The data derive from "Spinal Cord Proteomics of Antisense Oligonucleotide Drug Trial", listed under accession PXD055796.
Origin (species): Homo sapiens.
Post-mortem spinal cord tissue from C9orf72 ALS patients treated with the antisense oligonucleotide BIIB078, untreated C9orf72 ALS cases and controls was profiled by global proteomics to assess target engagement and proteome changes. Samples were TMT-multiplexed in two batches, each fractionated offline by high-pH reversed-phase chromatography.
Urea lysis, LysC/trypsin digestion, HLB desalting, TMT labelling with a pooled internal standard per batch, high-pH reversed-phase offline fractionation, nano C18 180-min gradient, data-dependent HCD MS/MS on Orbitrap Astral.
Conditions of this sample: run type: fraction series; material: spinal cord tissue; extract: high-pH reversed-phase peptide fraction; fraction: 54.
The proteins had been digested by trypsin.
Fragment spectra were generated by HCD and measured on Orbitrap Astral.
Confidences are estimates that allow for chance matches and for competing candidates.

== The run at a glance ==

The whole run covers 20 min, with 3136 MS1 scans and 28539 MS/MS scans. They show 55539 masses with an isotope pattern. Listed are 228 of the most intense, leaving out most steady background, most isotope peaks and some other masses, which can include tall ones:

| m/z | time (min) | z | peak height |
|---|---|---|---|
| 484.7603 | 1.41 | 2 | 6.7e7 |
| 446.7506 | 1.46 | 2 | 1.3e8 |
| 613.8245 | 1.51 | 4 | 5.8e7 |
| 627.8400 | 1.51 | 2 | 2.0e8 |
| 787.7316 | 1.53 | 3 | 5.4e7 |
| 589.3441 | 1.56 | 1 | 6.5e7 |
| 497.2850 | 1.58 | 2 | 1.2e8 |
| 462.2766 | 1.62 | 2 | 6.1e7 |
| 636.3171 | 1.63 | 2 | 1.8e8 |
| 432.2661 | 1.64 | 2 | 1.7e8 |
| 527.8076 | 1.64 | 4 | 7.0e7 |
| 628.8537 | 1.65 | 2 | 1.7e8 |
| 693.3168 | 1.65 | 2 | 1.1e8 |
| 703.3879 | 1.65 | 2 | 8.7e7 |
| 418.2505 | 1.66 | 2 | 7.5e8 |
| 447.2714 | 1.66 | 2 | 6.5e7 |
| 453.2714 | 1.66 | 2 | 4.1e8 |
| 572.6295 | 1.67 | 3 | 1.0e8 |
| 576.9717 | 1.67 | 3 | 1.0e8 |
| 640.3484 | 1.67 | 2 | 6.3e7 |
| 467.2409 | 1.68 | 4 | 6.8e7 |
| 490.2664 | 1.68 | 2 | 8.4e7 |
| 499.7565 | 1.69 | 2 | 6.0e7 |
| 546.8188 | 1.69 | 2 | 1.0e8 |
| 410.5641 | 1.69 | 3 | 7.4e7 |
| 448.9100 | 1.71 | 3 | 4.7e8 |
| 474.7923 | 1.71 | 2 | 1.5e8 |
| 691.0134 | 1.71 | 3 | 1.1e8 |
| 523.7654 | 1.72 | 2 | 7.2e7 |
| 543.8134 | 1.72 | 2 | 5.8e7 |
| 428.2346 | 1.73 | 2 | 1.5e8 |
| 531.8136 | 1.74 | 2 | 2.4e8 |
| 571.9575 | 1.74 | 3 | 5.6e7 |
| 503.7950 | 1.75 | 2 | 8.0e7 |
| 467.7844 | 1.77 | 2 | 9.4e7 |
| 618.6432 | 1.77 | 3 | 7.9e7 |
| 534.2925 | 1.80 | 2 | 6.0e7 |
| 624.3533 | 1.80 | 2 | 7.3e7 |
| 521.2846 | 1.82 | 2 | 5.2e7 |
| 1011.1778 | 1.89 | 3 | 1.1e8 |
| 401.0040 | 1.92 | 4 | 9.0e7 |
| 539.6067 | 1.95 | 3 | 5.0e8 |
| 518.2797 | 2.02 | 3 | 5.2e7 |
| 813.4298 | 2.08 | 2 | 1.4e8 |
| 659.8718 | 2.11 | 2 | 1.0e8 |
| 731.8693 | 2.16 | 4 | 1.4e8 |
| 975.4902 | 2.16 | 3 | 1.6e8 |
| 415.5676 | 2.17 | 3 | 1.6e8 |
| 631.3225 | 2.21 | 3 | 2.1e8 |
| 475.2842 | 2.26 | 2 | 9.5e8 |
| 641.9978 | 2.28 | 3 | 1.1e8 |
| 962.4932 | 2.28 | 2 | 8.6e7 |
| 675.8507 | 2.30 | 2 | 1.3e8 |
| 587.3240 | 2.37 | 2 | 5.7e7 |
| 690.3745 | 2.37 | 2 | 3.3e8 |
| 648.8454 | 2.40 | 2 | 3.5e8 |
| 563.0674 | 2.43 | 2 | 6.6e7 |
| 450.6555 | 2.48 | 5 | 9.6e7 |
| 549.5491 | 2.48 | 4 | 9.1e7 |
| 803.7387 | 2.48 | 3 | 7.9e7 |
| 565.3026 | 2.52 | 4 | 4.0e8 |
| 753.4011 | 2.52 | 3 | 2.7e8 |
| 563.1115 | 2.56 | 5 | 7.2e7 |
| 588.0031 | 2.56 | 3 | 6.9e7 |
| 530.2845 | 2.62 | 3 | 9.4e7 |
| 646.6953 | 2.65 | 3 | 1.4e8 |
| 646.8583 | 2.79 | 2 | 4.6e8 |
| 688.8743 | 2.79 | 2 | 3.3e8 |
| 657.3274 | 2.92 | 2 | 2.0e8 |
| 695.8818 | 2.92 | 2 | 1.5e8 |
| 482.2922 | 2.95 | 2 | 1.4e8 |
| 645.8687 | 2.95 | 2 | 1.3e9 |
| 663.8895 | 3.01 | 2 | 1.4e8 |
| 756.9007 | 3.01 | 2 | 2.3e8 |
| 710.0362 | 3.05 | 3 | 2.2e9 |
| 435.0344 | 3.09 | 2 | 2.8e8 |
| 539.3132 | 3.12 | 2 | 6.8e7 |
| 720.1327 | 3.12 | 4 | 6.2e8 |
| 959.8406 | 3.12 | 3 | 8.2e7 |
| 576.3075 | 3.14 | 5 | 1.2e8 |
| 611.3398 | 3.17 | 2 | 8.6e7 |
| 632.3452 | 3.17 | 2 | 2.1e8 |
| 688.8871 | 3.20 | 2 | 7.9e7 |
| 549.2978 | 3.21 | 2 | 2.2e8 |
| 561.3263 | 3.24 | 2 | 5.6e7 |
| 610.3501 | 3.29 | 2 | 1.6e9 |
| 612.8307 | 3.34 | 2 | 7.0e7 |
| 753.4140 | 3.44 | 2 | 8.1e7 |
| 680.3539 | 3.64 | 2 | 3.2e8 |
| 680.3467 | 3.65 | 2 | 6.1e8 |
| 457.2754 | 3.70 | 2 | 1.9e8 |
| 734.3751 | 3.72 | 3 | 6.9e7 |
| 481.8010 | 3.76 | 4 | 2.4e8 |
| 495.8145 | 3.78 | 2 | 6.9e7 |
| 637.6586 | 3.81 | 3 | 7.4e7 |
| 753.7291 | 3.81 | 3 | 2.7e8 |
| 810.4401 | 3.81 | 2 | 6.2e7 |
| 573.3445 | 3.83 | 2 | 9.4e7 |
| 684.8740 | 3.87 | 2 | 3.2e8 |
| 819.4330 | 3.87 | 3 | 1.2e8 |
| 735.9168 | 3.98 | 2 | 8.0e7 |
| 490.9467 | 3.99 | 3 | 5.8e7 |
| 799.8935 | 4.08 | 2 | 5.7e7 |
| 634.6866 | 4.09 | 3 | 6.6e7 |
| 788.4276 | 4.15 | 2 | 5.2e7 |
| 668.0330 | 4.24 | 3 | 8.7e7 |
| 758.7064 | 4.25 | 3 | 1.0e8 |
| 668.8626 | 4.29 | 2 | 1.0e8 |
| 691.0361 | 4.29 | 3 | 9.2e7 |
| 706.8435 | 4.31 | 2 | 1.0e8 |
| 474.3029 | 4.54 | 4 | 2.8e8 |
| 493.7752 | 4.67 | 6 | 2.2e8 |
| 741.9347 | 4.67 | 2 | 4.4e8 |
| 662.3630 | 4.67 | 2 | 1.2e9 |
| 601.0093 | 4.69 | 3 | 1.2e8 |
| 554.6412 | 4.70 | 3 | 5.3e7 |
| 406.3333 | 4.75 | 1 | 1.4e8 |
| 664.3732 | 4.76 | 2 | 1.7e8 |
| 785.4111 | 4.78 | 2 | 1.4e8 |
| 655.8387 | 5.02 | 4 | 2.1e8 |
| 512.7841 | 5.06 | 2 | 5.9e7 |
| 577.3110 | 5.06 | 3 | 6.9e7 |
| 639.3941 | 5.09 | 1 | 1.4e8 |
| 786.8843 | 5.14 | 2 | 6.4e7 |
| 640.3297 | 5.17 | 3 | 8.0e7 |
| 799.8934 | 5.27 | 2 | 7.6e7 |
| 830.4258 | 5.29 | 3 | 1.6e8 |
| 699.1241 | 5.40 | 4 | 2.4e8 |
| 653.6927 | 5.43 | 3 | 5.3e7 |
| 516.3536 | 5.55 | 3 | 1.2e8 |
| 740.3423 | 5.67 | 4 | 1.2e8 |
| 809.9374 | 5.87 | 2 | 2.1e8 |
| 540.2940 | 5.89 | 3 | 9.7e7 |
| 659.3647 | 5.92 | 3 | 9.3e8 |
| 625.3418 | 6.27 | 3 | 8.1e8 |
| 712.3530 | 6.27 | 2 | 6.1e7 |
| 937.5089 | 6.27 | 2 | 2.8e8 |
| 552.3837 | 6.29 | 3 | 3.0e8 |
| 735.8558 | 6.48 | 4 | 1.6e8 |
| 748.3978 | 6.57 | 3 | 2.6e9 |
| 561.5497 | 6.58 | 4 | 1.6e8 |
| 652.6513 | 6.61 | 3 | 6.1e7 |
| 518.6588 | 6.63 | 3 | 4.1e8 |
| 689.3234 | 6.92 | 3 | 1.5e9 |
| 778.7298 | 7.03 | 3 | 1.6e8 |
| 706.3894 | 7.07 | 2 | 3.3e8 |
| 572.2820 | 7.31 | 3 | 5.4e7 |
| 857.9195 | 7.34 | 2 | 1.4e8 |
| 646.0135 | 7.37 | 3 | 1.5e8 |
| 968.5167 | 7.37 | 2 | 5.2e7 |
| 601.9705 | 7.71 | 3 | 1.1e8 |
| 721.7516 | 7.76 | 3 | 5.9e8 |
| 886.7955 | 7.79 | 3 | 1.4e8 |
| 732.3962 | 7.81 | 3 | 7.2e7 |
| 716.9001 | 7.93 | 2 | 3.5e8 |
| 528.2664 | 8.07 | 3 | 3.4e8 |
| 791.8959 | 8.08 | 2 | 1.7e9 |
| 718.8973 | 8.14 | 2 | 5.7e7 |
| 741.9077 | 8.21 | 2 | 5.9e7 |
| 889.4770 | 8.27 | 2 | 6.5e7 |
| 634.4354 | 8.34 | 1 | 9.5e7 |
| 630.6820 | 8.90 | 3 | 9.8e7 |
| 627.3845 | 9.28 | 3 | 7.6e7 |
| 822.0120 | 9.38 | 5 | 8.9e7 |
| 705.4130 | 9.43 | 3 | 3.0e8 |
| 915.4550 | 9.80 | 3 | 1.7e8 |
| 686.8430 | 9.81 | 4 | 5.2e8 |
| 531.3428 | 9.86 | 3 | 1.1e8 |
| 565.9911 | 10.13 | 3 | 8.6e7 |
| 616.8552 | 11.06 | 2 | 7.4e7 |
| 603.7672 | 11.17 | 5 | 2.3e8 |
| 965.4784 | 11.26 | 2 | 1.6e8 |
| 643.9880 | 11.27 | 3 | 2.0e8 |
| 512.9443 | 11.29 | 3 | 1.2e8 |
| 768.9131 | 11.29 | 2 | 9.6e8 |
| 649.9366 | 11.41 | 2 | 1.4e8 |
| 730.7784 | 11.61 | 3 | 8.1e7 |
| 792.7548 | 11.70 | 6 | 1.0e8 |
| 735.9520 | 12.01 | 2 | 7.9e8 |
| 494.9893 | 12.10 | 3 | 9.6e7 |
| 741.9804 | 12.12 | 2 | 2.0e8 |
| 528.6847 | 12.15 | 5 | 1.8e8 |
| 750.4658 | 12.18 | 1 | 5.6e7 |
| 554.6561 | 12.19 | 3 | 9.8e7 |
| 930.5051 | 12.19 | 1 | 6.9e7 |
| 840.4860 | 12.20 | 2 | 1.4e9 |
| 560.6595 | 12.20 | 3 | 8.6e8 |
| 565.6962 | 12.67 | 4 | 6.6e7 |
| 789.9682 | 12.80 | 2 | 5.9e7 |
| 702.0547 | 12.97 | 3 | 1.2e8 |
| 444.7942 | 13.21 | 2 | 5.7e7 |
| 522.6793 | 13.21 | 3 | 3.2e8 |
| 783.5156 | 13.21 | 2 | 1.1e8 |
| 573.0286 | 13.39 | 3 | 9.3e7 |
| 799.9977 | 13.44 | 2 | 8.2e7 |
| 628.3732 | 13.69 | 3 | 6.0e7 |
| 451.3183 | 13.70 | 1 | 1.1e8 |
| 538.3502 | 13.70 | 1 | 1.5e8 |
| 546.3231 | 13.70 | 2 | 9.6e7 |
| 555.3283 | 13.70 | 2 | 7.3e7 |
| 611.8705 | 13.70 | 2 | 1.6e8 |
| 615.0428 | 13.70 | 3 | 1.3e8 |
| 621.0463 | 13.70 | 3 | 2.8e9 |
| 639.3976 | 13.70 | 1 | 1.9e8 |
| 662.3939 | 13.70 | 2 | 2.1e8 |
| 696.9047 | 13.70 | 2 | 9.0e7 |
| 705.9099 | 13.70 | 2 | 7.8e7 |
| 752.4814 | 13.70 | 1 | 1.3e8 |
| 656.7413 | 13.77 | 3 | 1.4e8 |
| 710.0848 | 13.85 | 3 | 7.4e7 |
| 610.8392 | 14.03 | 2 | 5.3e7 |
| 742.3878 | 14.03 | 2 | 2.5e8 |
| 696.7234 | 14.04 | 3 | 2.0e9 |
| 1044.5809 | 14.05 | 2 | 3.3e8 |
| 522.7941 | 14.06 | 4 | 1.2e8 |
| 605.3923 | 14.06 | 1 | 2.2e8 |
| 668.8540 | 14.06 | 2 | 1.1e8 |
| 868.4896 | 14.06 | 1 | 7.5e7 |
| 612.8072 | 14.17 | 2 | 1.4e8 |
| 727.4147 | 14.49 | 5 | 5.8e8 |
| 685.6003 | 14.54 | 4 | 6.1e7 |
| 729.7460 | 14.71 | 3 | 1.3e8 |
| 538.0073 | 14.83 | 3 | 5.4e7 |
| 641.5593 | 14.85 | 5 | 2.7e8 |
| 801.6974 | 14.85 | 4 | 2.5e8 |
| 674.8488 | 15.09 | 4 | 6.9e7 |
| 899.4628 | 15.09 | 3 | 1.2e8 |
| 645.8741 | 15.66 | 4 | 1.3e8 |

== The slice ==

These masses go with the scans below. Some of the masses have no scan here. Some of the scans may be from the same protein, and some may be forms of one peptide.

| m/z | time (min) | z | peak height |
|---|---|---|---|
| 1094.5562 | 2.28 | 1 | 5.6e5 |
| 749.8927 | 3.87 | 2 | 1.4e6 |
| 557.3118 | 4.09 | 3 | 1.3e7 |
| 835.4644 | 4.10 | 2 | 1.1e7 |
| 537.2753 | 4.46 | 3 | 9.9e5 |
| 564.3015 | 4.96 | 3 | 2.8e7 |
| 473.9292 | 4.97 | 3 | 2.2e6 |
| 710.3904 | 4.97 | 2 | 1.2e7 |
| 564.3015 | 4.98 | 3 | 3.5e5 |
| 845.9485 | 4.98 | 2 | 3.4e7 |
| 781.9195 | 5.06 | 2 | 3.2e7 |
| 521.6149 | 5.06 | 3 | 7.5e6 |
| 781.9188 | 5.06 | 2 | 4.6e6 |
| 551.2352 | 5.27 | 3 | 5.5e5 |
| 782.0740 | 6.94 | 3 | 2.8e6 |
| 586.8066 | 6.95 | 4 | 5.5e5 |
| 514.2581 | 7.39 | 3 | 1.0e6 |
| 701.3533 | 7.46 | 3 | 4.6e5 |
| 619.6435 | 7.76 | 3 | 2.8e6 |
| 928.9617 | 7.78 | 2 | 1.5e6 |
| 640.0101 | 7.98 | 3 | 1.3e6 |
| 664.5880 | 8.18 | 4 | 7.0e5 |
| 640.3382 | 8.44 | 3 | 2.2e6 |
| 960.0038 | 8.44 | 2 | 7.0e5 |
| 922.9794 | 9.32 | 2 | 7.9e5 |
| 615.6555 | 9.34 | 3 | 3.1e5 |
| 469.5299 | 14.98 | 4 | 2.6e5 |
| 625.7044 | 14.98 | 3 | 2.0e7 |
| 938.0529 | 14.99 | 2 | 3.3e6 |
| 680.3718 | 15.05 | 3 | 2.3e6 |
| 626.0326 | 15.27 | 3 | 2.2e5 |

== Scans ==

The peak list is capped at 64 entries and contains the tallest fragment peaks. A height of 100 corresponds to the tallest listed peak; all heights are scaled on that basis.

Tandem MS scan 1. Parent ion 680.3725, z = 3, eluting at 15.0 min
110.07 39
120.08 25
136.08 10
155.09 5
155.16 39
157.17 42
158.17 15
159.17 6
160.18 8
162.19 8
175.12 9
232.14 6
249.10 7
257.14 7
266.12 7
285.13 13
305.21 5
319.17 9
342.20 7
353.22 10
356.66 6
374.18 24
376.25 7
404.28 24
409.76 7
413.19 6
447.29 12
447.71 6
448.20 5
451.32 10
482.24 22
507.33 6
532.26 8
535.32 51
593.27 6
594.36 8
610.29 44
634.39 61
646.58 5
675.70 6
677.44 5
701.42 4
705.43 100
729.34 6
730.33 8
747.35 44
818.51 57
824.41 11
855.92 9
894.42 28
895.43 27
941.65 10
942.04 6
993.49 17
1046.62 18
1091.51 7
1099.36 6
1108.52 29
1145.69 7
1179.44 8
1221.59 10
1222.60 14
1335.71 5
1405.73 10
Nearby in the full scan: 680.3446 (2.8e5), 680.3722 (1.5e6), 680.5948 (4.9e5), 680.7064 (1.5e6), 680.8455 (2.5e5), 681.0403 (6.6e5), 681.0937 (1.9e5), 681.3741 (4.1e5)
Peak identities: no ion series assigned
Leading candidate: unidentified

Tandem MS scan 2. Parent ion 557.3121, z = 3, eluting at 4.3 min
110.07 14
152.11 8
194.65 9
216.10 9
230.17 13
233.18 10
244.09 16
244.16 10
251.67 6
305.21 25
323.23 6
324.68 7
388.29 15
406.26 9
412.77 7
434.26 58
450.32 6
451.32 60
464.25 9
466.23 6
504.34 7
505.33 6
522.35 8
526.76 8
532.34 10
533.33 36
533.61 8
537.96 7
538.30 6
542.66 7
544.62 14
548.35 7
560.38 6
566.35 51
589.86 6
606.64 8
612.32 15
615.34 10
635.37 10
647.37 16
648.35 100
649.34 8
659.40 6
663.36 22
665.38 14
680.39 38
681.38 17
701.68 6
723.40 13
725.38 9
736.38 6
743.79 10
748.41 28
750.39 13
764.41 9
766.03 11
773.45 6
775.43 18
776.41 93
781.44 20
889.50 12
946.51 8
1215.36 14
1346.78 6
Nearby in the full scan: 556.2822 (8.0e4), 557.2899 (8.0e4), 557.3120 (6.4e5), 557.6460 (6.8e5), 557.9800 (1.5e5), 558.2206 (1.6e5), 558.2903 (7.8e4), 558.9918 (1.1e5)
Peak identities: y(1) +K[+304.2071] at 451.32 | y(2) +D at 566.35 | y(3) +N at 680.39 | y(4) +T at 781.44 | b(1) +[+304.2071]-Q[+0.9840] at 434.26 | b(2) +V at 533.33 | b(3) +D at 648.35 | b(4) +Q at 776.41 | b(5) +L at 889.50 | y(2)-H2O at 548.35 | y(3)-NH3 at 663.36 | y(4)-NH3 at 764.41 | a(1) at 406.26 | a(2) at 505.33 | a(4) at 748.41 | internal-TN at 216.10 | internal-DQ at 244.09 | tag ion at 305.21
Leading candidate: [+304.2071]-Q[+0.9840]VDQLTNDK[+304.2071]
Estimated confidence: confident, 99%
Alternative assignments: nothing close

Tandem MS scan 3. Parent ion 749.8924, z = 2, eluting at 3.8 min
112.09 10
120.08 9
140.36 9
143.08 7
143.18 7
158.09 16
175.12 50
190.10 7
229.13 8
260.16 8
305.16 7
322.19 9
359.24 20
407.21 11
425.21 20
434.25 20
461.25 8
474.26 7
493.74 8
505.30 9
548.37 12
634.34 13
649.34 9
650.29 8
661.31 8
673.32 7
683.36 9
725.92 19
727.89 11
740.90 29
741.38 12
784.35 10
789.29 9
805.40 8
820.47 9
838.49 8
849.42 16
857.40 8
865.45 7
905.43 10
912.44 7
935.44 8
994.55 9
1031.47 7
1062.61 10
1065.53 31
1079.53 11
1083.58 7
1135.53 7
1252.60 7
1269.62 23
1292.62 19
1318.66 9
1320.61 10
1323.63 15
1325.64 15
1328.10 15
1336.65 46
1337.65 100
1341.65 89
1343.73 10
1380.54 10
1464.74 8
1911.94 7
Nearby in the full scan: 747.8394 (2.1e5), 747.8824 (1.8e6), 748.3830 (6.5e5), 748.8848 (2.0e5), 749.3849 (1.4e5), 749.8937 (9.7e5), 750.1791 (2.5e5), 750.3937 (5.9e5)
Peak identities: y(1) +R at 175.12 | y(2) +F at 322.19 | y(7) at 865.45 | y(9) +AE at 1065.53 | b(1) +[+304.2071]-E at 434.25 | b(2) +A at 505.30 | b(3) +E at 634.34 | b(5) +NT at 849.42 | y(1)-NH3 at 158.09 | y(2)-NH3 at 305.16 | precursor-H2O^2+ at 740.90 | precursor-NH3^2+ at 741.38 | imm R-NH3 at 112.09 | imm F at 120.08
Leading candidate: [+304.2071]-EAENTLQSFR
Estimated confidence: confident, 99%
Alternative assignments: nothing close

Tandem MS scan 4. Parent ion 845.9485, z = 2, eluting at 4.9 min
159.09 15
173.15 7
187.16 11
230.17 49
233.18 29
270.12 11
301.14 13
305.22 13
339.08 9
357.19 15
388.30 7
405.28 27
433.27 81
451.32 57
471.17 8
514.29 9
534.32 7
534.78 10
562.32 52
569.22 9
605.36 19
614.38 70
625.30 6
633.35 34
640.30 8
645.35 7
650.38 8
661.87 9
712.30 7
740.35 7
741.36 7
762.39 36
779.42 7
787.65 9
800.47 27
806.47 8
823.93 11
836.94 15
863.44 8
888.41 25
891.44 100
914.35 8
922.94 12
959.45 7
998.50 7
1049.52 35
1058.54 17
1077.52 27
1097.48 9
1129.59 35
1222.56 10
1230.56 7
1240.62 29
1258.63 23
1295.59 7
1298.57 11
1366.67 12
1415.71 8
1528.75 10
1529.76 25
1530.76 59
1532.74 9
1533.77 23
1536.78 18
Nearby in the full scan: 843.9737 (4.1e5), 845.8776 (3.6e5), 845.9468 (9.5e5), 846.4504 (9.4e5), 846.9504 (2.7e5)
Peak identities: y(1) +K[+304.2071] at 451.32 | y(2) +Y at 614.38 | y(3) +W at 800.47 | y(5) +EE at 1058.54 | y(6) +A at 1129.59 | y(7) +E at 1258.63 | b(1) +[+304.2071]-Q at 433.27 | b(2) +E at 562.32 | b(3) +A at 633.35 | b(4) +E at 762.39 | b(5) +E at 891.44 | b(6) +W at 1077.52 | y(7)-H2O at 1240.62 | b(7)-H2O at 1222.56 | a(1) at 405.28 | a(2) at 534.32 | a(3) at 605.36 | a(5) at 863.44 | a(6) at 1049.52 | precursor-H2O^2+ at 836.94 | imm W at 159.09 | tag ion at 305.22
Leading candidate: [+304.2071]-QEAEEWYK[+304.2071]
Estimated confidence: confident, 99%
Alternative assignments: nothing close

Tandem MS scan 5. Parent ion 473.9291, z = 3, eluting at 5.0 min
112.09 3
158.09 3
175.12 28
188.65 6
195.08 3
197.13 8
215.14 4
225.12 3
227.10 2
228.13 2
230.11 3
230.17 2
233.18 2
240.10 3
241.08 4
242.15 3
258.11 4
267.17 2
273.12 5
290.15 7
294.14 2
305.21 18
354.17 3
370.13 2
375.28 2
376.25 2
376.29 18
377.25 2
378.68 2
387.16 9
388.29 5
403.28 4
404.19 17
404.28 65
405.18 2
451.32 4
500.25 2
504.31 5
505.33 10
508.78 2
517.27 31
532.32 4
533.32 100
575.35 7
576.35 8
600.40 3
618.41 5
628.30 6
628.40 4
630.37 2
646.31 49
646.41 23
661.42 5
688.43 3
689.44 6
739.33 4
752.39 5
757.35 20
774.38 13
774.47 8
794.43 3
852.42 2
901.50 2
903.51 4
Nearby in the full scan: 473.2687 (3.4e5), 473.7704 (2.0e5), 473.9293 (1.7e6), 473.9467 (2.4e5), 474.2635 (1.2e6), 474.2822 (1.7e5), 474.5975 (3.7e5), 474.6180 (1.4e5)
Peak identities: y(1) +R at 175.12 | y(2) +D at 290.15 | y(3) +N at 404.19 | y(4) +L at 517.27 | y(5) +E at 646.31 | y(6) +Q at 774.38 | b(1) +[+304.2071]-V at 404.28 | b(2) +E at 533.32 | b(3) +L at 646.41 | b(4) +Q at 774.47 | b(5) +E at 903.51 | y(1)-NH3 at 158.09 | y(2)-NH3 at 273.12 | y(3)-NH3 at 387.16 | y(4)-NH3 at 500.25 | y(5)-H2O at 628.30 | y(6)-NH3 at 757.35 | y(6)-H2O^2+ at 378.68 | b(3)-H2O at 628.40 | a(1) at 376.29 | a(2) at 505.33 | a(3) at 618.41 | internal-LN at 228.13 | internal-QE-CO at 230.11 | internal-QE-H2O at 240.10 | internal-LQ at 242.15 | internal-QE at 258.11 | imm R-NH3 at 112.09 | tag ion at 305.21
Leading candidate: [+304.2071]-VELQELNDR
Estimated confidence: confident, 99%
Alternative assignments: nothing close

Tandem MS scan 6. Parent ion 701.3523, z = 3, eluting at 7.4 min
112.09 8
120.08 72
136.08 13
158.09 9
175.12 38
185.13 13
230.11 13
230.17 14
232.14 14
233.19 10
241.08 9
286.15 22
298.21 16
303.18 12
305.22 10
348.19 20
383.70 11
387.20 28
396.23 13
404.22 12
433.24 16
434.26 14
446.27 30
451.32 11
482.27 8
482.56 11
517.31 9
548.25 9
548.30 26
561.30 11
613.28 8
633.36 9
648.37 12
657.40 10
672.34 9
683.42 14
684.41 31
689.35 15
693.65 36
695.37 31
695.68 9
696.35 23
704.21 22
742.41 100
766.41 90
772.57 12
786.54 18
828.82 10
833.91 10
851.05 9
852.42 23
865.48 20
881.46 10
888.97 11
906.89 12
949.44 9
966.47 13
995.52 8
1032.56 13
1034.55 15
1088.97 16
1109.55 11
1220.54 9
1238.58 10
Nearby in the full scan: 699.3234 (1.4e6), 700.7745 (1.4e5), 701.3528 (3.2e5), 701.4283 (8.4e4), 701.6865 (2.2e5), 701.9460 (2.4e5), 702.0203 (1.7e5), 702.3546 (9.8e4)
Peak identities: y(1) +R at 175.12 | y(2) +G at 232.14 | y(4) +TI at 446.27 | y(5) +D at 561.30 | y(6) +Q at 689.35 | y(7) +Y at 852.42 | y(8) +N at 966.47 | b(1) +[+304.2071]-E at 434.26 | b(2) +N at 548.30 | b(3) +F at 695.37 | b(4) +A at 766.41 | b(5) +V at 865.48 | y(1)-NH3 at 158.09 | y(6)-NH3 at 672.34 | y(8)-NH3 at 949.44 | y(11)-NH3 at 1220.54 | precursor-NH3^3+ at 695.68 | imm R-NH3 at 112.09 | imm F at 120.08 | imm Y at 136.08
Leading candidate: [+304.2071]-ENFAVEAANYQDTIGR
Estimated confidence: confident, 99%
Alternative assignments: nothing close

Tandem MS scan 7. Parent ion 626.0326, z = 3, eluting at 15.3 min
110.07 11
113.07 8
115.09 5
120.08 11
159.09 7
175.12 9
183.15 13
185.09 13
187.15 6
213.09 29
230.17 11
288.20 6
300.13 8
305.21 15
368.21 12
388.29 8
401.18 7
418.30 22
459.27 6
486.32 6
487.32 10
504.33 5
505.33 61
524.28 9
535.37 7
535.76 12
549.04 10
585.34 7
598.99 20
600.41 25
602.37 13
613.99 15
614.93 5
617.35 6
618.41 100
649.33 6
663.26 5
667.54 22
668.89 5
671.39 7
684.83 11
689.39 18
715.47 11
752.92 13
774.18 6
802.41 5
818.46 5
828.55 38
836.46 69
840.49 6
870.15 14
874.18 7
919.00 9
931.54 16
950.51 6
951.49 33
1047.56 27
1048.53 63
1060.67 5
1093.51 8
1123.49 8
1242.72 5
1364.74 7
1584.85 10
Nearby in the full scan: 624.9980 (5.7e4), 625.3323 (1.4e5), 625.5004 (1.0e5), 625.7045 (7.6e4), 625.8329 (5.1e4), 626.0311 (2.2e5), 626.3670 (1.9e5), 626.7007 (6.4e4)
Peak identities: y(1) +R at 175.12 | y(2) +L at 288.20 | y(6) at 689.39 | y(7) +F at 836.46 | y(8) +N[+0.9840] at 951.49 | y(9) +P at 1048.53 | b(1) +[+304.2071]-I at 418.30 | b(2) +S at 505.33 | b(3) +L at 618.41 | b(4) +P at 715.47 | b(5) +L at 828.55 | y(5)-NH3 at 585.34 | y(6)-H2O at 671.39 | y(7)-H2O at 818.46 | b(2)-H2O at 487.32 | b(3)-H2O at 600.41 | internal-PN[+0.9840]-CO at 185.09 | internal-PN[+0.9840] at 213.09 | imm F at 120.08 | tag ion at 305.21
Leading candidate: [+304.2071]-ISLPLPN[+0.9840]FSSLNLR
Estimated confidence: confident, 98%
Alternative assignments: nothing close

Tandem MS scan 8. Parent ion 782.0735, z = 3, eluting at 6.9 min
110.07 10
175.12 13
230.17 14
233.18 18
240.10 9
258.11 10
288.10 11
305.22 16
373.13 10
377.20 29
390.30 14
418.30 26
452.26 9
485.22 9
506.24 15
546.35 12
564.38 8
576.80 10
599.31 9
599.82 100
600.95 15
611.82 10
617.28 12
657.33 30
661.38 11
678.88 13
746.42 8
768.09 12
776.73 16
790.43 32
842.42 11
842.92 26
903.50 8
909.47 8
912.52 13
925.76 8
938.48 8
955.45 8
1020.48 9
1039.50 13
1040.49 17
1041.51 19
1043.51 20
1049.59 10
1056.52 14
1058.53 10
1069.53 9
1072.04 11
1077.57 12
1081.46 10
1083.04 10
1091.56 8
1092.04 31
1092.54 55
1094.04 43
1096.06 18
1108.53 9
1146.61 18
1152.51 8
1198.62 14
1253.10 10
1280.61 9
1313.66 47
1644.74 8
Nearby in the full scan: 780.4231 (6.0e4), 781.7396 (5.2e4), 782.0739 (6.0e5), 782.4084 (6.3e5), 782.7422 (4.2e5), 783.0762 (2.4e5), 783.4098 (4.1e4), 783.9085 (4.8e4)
Peak identities: y(1) +R at 175.12 | y(3) +MA at 377.20 | y(4) +E at 506.24 | y(7) +MK[+304.2071]E at 1198.62 | y(7)^2+ at 599.82 | y(8) +N[+0.9840] at 1313.66 | y(8)^2+ at 657.33 | y(11)^2+ +EIQ at 842.42 | b(1) +[+304.2071]-L at 418.30 | b(2) +Q at 546.35 | b(3) +D at 661.38 | b(4) +E at 790.43 | b(5) +I at 903.50 | y(13)-NH3^2+ at 955.45 | a(1) at 390.30 | internal-QDE at 373.13
Leading candidate: [+304.2071]-LQDEIQN[+0.9840]MK[+304.2071]EEMAR
Estimated confidence: confident, 99%
Alternative assignments: nothing close

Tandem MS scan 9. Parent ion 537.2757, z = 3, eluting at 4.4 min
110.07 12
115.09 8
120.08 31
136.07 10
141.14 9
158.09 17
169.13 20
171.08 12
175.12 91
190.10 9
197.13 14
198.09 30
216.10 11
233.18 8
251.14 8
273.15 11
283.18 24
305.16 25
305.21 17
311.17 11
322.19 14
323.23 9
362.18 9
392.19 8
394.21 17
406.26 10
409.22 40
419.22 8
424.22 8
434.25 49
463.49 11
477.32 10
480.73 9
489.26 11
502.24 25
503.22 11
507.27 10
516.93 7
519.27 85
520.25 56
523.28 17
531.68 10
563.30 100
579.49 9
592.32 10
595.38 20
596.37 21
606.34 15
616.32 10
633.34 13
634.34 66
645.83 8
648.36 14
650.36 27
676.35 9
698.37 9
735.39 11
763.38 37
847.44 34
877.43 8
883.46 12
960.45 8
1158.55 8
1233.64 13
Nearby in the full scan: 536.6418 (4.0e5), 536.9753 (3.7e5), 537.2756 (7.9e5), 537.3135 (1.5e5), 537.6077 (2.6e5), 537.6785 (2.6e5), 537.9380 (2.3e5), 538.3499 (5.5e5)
Compared with scan 3, the neutral mass is about 111.04 Da heavier. Shared peaks include scan 3's b(1), y(1) and y(2). Moved by the same mass: scan 3's b(5) to 960.45 (b(6) here).
Peak identities: y(1) +R at 175.12 | y(2) +F at 322.19 | y(3) +S at 409.22 | y(5) +LQ at 650.36 | y(7) +NT[-18.0106] at 847.44 | y(7)^2+ at 424.22 | b(1) +[+304.2071]-E at 434.25 | b(2) +E at 563.30 | b(3) +A at 634.34 | b(4) +E at 763.38 | b(5) +N at 877.43 | b(6) +T[-18.0106] at 960.45 | y(1)-NH3 at 158.09 | y(2)-NH3 at 305.16 | y(3)-NH3 at 392.19 | y(4)-H2O at 519.27 | y(4)-NH3 at 520.25 | y(5)-NH3 at 633.34 | y(10)-H2O at 1158.55 | b(3)-H2O at 616.32 | a(1) at 406.26 | a(3) at 606.34 | a(4) at 735.39 | internal-T[-18.0106]L-CO at 169.13 | internal-T[-18.0106]L at 197.13 | internal-NT[-18.0106] at 198.09 | internal-QS at 216.10 | internal-NT[-18.0106]L at 311.17 | imm F at 120.08 | tag ion at 305.21
Leading candidate: [+304.2071]-EEAENT[-18.0106]LQSFR
Estimated confidence: probable, 90%
Alternative assignments: nothing close

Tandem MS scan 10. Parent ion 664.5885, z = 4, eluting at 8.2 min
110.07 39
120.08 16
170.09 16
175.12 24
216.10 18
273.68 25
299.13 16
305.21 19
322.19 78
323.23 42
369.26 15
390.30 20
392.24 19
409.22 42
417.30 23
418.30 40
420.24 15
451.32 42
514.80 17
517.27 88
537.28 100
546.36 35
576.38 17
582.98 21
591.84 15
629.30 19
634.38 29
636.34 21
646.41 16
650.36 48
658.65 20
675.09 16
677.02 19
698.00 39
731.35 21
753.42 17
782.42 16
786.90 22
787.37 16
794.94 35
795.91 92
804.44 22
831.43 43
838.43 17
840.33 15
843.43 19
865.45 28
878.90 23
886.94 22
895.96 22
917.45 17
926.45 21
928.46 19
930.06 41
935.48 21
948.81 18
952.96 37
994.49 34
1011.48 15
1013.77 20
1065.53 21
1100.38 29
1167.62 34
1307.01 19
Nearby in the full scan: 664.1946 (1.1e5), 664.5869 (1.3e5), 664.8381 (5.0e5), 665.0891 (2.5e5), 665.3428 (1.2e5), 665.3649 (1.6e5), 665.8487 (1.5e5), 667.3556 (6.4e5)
Compared with scan 3, the neutral mass is about 1156.55 Da heavier. Recurring here: scan 3's y(1), y(2), y(7) and y(9).
Peak identities: y(1) +R at 175.12 | y(2) +F at 322.19 | y(3) +S at 409.22 | y(4) +Q at 537.28 | y(5) +L at 650.36 | y(7) +NT at 865.45 | y(8) +E at 994.49 | y(9) +A at 1065.53 | y(15)^2+ at 926.45 | b(1) +[+304.2071]-L at 418.30 | b(2) +Q at 546.36 | b(4) +EE at 804.44 | b(5) +M at 935.48 | b(10)^2+ at 795.91 | b(11)^2+ +A at 831.43 | b(12)^2+ +E at 895.96 | b(13)^2+ +N at 952.96 | y(12)-H2O^2+ at 731.35 | y(15)-H2O^2+ at 917.45 | b(10)-H2O^2+ at 786.90 | b(12)-H2O^2+ at 886.94 | a(1) at 390.30 | internal-NT at 216.10 | imm F at 120.08 | tag ion at 305.21
Leading candidate: [+304.2071]-LQEEMLQREEAENTLQSFR
Estimated confidence: confident, 99%
Alternative assignments: nothing close

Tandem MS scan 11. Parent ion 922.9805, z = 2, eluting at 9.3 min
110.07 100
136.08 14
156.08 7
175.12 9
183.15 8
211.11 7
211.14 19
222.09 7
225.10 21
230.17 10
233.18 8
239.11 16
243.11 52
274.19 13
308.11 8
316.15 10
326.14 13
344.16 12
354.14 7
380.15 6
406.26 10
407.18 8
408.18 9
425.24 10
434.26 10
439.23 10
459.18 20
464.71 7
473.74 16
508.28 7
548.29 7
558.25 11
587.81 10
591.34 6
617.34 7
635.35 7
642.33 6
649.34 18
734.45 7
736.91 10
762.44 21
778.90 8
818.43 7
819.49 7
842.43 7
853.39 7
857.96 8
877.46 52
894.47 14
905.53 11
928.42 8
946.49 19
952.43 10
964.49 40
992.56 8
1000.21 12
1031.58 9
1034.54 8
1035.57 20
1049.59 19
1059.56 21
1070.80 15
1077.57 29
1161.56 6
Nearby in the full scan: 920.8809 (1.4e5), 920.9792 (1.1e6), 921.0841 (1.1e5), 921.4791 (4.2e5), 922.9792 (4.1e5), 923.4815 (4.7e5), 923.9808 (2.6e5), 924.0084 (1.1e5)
Peak identities: y(2) +HS at 243.11 | y(3) +T at 344.16 | y(4) +D at 459.18 | y(5) +V at 558.25 | b(1) +[+304.2071]-E at 434.26 | b(3) +TN at 649.34 | b(4) +L at 762.44 | b(5) +D at 877.46 | b(6) +S at 964.49 | b(7) +L at 1077.57 | y(2)-H2O at 225.10 | y(3)-H2O at 326.14 | b(6)-H2O at 946.49 | b(7)-H2O at 1059.56 | a(1) at 406.26 | internal-LP-CO at 183.15 | internal-LP at 211.14 | internal-TH at 239.11 | internal-LDS at 316.15 | internal-DTH at 354.14 | internal-PLVD at 425.24 | imm H at 110.07
Leading candidate: [+304.2071]-ETNLDSLPLVDTHS
Estimated confidence: confident, 99%
Alternative assignments: nothing close

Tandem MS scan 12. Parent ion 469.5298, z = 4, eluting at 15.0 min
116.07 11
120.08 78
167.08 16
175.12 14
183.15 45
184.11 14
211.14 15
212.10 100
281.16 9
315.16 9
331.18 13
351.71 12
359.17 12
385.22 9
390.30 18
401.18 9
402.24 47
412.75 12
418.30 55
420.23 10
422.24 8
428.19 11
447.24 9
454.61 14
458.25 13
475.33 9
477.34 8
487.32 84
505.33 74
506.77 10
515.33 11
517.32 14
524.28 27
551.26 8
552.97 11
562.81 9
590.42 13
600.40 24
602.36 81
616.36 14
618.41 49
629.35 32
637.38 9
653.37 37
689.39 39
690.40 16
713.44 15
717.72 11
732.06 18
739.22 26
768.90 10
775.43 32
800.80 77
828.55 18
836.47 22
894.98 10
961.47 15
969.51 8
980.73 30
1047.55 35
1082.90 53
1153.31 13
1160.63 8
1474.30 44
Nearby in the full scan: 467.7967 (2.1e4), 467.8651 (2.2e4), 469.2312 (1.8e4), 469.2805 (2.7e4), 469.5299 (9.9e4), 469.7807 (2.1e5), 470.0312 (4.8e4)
Relative to scan 7, the neutral mass is about 0.99 Da lighter. Recurring here: that scan's b(1), b(2), b(3), b(5), y(1), y(6) and y(7). Moved by the same mass: scan 7's y(9) to 1047.55.
Peak identities: y(1) +R at 175.12 | y(3) +NL at 402.24 | y(4) +L at 515.33 | y(5) +S at 602.36 | y(6) +S at 689.39 | y(7) +F at 836.47 | y(9) +PN at 1047.55 | y(9)^2+ at 524.28 | y(10) +L at 1160.63 | y(11)^2+ +P at 629.35 | b(1) +[+304.2071]-I at 418.30 | b(2) +S at 505.33 | b(3) +L at 618.41 | b(5) +PL at 828.55 | y(3)-NH3 at 385.22 | b(2)-H2O at 487.32 | b(3)-H2O at 600.40 | a(1) at 390.30 | a(2) at 477.34 | a(3) at 590.42 | internal-LP-CO at 183.15 | internal-PN-CO at 184.11 | internal-LP at 211.14 | internal-PN at 212.10 | internal-SLN at 315.16 | internal-PNF at 359.17 | imm F at 120.08
Leading candidate: [+304.2071]-ISLPLPNFSSLNLR
Estimated confidence: confident, 99%
Alternative assignments: nothing close

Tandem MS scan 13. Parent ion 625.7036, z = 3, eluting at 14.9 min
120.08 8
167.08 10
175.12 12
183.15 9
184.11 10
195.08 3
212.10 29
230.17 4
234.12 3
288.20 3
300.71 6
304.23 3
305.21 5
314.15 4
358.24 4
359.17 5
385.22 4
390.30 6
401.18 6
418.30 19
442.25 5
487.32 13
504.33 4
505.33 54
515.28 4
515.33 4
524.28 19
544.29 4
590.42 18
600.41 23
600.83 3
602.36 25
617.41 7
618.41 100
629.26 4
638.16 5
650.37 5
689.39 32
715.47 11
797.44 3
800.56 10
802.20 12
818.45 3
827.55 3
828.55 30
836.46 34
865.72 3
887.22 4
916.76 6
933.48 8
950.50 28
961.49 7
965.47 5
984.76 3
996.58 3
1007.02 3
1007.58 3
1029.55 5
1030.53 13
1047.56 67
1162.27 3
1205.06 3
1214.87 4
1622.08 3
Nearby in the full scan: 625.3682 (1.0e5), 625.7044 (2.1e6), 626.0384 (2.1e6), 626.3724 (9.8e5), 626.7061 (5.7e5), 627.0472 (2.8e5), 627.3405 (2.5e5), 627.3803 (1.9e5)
The same neutral mass as scan 12, in a different charge state and at about the same time. The peaks in common include that scan's b(5), y(1), y(4), y(5), y(6), y(7), y(9) and y(9)^2+.
Peak identities: y(1) +R at 175.12 | y(2) +L at 288.20 | y(4) +LN at 515.33 | y(5) +S at 602.36 | y(6) +S at 689.39 | y(7) +F at 836.46 | y(8) +N at 950.50 | y(9) +P at 1047.56 | y(9)^2+ at 524.28 | b(1) +[+304.2071]-I at 418.30 | b(2) +S at 505.33 | b(3) +L at 618.41 | b(4) +P at 715.47 | b(5) +L at 828.55 | y(3)-NH3 at 385.22 | y(7)-H2O at 818.45 | y(8)-NH3 at 933.48 | y(9)-H2O at 1029.55 | y(9)-NH3 at 1030.53 | y(9)-H2O^2+ at 515.28 | b(2)-H2O at 487.32 | b(3)-H2O at 600.41 | a(1) at 390.30 | a(3) at 590.42 | a(5) at 800.56 | internal-PN-CO at 184.11 | internal-PN at 212.10 | internal-PNF at 359.17 | imm F at 120.08 | tag ion at 305.21
Leading candidate: [+304.2071]-ISLPLPNFSSLNLR
Estimated confidence: confident, 99%
Alternative assignments: nothing close

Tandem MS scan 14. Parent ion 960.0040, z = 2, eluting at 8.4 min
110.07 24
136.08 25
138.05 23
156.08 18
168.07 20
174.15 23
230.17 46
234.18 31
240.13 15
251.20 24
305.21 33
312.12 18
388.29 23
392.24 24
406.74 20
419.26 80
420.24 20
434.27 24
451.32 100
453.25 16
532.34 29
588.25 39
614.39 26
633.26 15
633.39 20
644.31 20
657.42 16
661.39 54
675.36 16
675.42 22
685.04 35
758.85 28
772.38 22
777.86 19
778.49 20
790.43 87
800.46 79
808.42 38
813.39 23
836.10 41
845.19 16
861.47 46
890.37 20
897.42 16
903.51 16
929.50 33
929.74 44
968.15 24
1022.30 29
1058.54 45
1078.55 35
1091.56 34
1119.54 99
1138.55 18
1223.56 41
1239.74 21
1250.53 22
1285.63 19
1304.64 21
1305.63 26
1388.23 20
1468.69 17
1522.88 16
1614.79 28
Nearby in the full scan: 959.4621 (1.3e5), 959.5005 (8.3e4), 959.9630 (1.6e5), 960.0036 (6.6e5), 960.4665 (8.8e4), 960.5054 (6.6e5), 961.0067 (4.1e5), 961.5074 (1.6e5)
Against scan 4, this peptide measures about 228.11 Da heavier. Recurring here: scan 4's y(1), y(2), y(3) and y(5). Shifted by that mass: scan 4's b(1) to 661.39 (b(3) here), b(2) to 790.43 (b(4) here), b(3) to 861.47 (b(5) here), b(5) to 1119.54 (b(7) here), b(6) to 1305.63 (b(8) here).
Peak identities: y(1) +K[+304.2071] at 451.32 | y(2) +Y at 614.39 | y(3) +W at 800.46 | y(4) +E at 929.50 | y(5) +E at 1058.54 | b(1) +[+304.2071]-N at 419.26 | b(2) +L at 532.34 | b(3) +Q[+0.9840] at 661.39 | b(4) +E at 790.43 | b(5) +A at 861.47 | b(7) +EE at 1119.54 | b(8) +W at 1305.63 | b(9) +Y at 1468.69 | a(3) at 633.39 | imm Y at 136.08 | tag ion at 305.21
Leading candidate: [+304.2071]-NLQ[+0.9840]EAEEWYK[+304.2071]
Estimated confidence: probable, 90%
Alternative assignments: [+304.2071]-N[+0.9840]LQEAEEWYK[+304.2071], unlikely, 5%
The fragments leave the site open.

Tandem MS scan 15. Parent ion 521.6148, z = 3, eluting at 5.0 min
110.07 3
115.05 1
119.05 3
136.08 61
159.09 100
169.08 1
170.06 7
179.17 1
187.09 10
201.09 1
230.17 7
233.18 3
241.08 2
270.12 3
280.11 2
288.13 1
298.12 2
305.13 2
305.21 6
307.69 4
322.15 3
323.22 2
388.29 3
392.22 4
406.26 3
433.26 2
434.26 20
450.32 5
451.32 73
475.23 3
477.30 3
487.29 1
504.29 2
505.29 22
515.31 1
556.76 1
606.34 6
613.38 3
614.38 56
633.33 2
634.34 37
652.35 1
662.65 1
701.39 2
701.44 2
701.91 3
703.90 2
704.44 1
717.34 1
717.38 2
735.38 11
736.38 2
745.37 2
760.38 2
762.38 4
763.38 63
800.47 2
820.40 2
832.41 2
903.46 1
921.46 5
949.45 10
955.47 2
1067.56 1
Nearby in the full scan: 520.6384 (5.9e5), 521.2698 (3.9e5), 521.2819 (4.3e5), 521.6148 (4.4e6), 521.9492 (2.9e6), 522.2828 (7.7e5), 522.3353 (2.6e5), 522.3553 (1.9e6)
Compared with scan 4, the neutral mass is about 128.06 Da lighter. The peaks in common include that scan's y(1), y(2) and y(3). Moved by the same mass: scan 4's b(2) to 434.26 (b(1) here), b(3) to 505.29 (b(2) here), b(4) to 634.34 (b(3) here), b(5) to 763.38 (b(4) here), b(6) to 949.45 (b(5) here).
Peak identities: y(1) +K[+304.2071] at 451.32 | y(2) +Y at 614.38 | y(2)^2+ at 307.69 | y(3) +W at 800.47 | b(1) +[+304.2071]-E at 434.26 | b(2) +A at 505.29 | b(3) +E at 634.34 | b(4) +E at 763.38 | b(5) +W at 949.45 | y(3)-NH3^2+ at 392.22 | b(2)-H2O at 487.29 | b(4)-H2O at 745.37 | a(1) at 406.26 | a(2) at 477.30 | a(3) at 606.34 | a(4) at 735.38 | a(5) at 921.46 | internal-AE at 201.09 | imm Y at 136.08 | imm W at 159.09 | tag ion at 305.21
Leading candidate: [+304.2071]-EAEEWYK[+304.2071]
Estimated confidence: confident, 99%
Alternative assignments: nothing close

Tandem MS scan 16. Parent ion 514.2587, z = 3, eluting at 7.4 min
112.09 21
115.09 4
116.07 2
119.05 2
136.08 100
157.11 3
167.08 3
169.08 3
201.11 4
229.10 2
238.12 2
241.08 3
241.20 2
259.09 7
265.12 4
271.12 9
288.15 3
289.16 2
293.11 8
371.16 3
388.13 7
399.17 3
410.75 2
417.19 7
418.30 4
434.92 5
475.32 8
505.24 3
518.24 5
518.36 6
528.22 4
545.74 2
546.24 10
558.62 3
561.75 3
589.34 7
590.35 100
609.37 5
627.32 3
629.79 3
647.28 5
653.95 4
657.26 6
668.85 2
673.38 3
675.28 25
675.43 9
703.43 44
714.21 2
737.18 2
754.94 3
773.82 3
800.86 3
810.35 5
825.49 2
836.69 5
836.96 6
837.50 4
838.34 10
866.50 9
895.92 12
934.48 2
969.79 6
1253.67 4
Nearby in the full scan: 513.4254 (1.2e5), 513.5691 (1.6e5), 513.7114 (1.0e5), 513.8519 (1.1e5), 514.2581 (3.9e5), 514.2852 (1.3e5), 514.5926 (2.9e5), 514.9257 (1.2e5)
Peak identities: no ion series assigned
Leading candidate: no reliable match

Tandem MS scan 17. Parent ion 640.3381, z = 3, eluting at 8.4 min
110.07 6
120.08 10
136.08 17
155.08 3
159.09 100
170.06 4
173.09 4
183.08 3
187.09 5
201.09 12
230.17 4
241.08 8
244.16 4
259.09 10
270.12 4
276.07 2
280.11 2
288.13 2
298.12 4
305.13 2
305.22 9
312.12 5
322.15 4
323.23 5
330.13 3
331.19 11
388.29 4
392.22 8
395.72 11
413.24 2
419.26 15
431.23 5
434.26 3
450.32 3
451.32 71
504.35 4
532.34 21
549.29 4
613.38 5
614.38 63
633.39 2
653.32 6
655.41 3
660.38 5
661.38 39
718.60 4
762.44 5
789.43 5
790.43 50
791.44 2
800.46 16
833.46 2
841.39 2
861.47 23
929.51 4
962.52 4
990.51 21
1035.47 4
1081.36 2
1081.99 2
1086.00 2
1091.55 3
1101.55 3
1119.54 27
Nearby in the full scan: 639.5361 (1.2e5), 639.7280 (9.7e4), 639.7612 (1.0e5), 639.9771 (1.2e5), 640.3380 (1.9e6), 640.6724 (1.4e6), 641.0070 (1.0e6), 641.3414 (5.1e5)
Same neutral mass as scan 14, in a different charge state and at about the same time. Recurring here: scan 14's b(3), b(4), b(5), b(7), y(1), y(2), y(3) and y(4).
Peak identities: y(1) +K[+304.2071] at 451.32 | y(2) +Y at 614.38 | y(3) +W at 800.46 | y(4) +E at 929.51 | b(1) +[+304.2071]-N at 419.26 | b(2) +L at 532.34 | b(3) +Q[+0.9840] at 661.38 | b(4) +E at 790.43 | b(5) +A at 861.47 | b(6) +E at 990.51 | b(7) +E at 1119.54 | y(3)-NH3^2+ at 392.22 | b(7)-H2O at 1101.55 | a(2) at 504.35 | a(3) at 633.39 | a(5) at 833.46 | a(6) at 962.52 | a(7) at 1091.55 | internal-EA-CO at 173.09 | internal-EA-H2O at 183.08 | internal-EA at 201.09 | internal-Q[+0.9840]E-H2O at 241.08 | internal-Q[+0.9840]E at 259.09 | internal-Q[+0.9840]EA-H2O at 312.12 | internal-Q[+0.9840]EA at 330.13 | imm Y at 136.08 | imm W at 159.09 | tag ion at 305.22
Leading candidate: [+304.2071]-NLQ[+0.9840]EAEEWYK[+304.2071]
Estimated confidence: confident, 99%
Alternative assignments: nothing close

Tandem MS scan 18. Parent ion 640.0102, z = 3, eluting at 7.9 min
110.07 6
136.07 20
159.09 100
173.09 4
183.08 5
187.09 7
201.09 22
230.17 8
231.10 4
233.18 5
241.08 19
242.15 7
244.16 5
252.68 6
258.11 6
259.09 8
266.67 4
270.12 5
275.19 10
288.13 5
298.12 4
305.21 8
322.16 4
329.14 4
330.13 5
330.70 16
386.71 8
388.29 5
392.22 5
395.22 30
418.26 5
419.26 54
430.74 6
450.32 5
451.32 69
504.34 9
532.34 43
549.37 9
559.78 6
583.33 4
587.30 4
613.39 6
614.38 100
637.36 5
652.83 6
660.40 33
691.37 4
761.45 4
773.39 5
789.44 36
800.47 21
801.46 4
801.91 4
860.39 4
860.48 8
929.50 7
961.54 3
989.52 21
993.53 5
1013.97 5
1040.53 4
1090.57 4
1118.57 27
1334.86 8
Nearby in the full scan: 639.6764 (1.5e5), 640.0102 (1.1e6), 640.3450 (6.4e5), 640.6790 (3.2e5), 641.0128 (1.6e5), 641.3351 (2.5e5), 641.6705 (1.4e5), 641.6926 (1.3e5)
Compared with scan 17, this peptide measures about 0.98 Da lighter. Recurring here: that scan's b(1), b(2), y(1), y(2), y(3) and y(4). Shifted by that mass: that scan's b(3) to 660.40, b(4) to 789.44, b(5) to 860.48, b(6) to 989.52, b(7) to 1118.57.
Peak identities: y(1) +K[+304.2071] at 451.32 | y(2) +Y at 614.38 | y(3) +W at 800.47 | y(4) +E at 929.50 | b(1) +[+304.2071]-N at 419.26 | b(2) +L at 532.34 | b(3) +Q at 660.40 | b(4) +E at 789.44 | b(5) +A at 860.48 | b(6) +E at 989.52 | b(7) +E at 1118.57 | y(3)-NH3^2+ at 392.22 | y(5)-H2O at 1040.53 | a(2) at 504.34 | a(7) at 1090.57 | internal-EA-CO at 173.09 | internal-EA-H2O at 183.08 | internal-EA at 201.09 | internal-EE-CO at 231.10 | internal-EE-H2O at 241.08 | internal-LQ at 242.15 | internal-QE at 258.11 | internal-EE at 259.09 | internal-QEA at 329.14 | internal-EAE at 330.13 | imm Y at 136.07 | imm W at 159.09 | tag ion at 305.21
Leading candidate: [+304.2071]-NLQEAEEWYK[+304.2071]
Estimated confidence: confident, 99%
Alternative assignments: nothing close

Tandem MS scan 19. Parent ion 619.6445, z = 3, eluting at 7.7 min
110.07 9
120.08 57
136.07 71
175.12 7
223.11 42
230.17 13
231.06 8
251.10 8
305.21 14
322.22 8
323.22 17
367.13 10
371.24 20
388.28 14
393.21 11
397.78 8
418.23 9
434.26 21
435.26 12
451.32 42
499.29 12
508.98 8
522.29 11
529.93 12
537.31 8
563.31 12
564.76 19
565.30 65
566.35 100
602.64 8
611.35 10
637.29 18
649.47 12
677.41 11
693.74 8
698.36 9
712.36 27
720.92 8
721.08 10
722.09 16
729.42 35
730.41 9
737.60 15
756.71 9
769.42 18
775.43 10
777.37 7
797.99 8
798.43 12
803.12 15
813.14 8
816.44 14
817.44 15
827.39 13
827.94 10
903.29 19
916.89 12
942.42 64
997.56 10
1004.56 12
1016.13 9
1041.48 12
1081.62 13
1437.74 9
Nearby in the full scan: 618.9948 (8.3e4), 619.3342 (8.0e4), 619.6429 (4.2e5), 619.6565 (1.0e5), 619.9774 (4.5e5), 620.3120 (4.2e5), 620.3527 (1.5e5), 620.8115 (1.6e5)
Peak identities: y(1) +K[+304.2071] at 451.32 | y(2) +D at 566.35 | y(3) +Y at 729.42 | y(4) +S at 816.44 | b(1) +[+304.2071]-E at 434.26 | b(2) +M at 565.30 | b(3) +F at 712.36 | b(4) +D at 827.39 | b(5) +D at 942.42 | b(6) +V at 1041.48 | y(4)-H2O at 798.43 | y(7)-NH3^2+ at 564.76 | a(2) at 537.31 | internal-SY-CO at 223.11 | internal-DD at 231.06 | internal-SY at 251.10 | imm F at 120.08 | imm Y at 136.07 | tag ion at 305.21
Leading candidate: [+304.2071]-EMFDDVSYDK[+304.2071]
Estimated confidence: confident, 99%
Alternative assignments: nothing close

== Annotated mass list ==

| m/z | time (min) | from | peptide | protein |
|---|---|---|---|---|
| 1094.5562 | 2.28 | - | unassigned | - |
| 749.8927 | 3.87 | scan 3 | [+304.2071]-EAENTLQSFR | VIM |
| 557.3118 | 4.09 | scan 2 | [+304.2071]-Q[+0.9840]VDQLTNDK[+304.2071] | VIM |
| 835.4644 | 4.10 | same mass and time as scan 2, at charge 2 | [+304.2071]-Q[+0.9840]VDQLTNDK[+304.2071] | VIM |
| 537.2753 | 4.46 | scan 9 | [+304.2071]-EEAENT[-18.0106]LQSFR | VIM |
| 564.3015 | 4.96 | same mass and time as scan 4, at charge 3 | [+304.2071]-QEAEEWYK[+304.2071] | VIM (or a close relative) |
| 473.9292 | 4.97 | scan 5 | [+304.2071]-VELQELNDR | VIM (or a close relative) |
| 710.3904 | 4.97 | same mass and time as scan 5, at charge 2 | [+304.2071]-VELQELNDR | VIM (or a close relative) |
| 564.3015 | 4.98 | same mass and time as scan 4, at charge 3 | [+304.2071]-QEAEEWYK[+304.2071] | VIM (or a close relative) |
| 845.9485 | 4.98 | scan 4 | [+304.2071]-QEAEEWYK[+304.2071] | VIM (or a close relative) |
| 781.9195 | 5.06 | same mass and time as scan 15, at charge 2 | [+304.2071]-EAEEWYK[+304.2071] | VIM (or a close relative) |
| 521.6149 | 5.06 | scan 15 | [+304.2071]-EAEEWYK[+304.2071] | VIM (or a close relative) |
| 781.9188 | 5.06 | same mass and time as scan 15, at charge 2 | [+304.2071]-EAEEWYK[+304.2071] | VIM (or a close relative) |
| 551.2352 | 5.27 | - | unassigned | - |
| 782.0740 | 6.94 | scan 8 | [+304.2071]-LQDEIQN[+0.9840]MK[+304.2071]EEMAR | VIM |
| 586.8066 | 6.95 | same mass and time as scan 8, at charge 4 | [+304.2071]-LQDEIQN[+0.9840]MK[+304.2071]EEMAR | VIM |
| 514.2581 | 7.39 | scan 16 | unassigned | - |
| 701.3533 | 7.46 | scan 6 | [+304.2071]-ENFAVEAANYQDTIGR | VIM |
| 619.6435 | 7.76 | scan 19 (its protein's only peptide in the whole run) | [+304.2071]-EMFDDVSYDK[+304.2071] | ERAP1 (rests on one peptide) |
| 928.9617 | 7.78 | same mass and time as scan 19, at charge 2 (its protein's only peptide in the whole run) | [+304.2071]-EMFDDVSYDK[+304.2071] | ERAP1 (rests on one peptide) |
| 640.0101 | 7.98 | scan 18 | [+304.2071]-NLQEAEEWYK[+304.2071] | VIM (or a close relative) |
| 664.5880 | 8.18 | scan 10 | [+304.2071]-LQEEMLQREEAENTLQSFR | VIM |
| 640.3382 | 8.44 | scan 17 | [+304.2071]-NLQ[+0.9840]EAEEWYK[+304.2071] | VIM (or a close relative) |
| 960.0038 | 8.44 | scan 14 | [+304.2071]-NLQ[+0.9840]EAEEWYK[+304.2071] (site uncertain) | VIM (or a close relative) |
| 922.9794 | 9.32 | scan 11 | [+304.2071]-ETNLDSLPLVDTHS | VIM |
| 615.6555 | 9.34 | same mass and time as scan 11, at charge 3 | [+304.2071]-ETNLDSLPLVDTHS | VIM |
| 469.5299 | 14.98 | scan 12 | [+304.2071]-ISLPLPNFSSLNLR | VIM |
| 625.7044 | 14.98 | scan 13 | [+304.2071]-ISLPLPNFSSLNLR | VIM |
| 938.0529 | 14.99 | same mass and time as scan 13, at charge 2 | [+304.2071]-ISLPLPNFSSLNLR | VIM |
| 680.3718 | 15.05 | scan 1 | unassigned | - |
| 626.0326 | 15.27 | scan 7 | [+304.2071]-ISLPLPN[+0.9840]FSSLNLR | VIM |

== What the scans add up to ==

- Scans 2, 3, 4, 5, 6, 7, 8, 9, 10, 11, 12, 13, 14, 15, 17 and 18: 12 peptides of Vimentin (VIM, P08670). These scans cover residues 105-113, 160-168, 189-207, 283-292, 349-378 and 411-438 of its 466 residues. 4 of the peptides could also come from a close relative.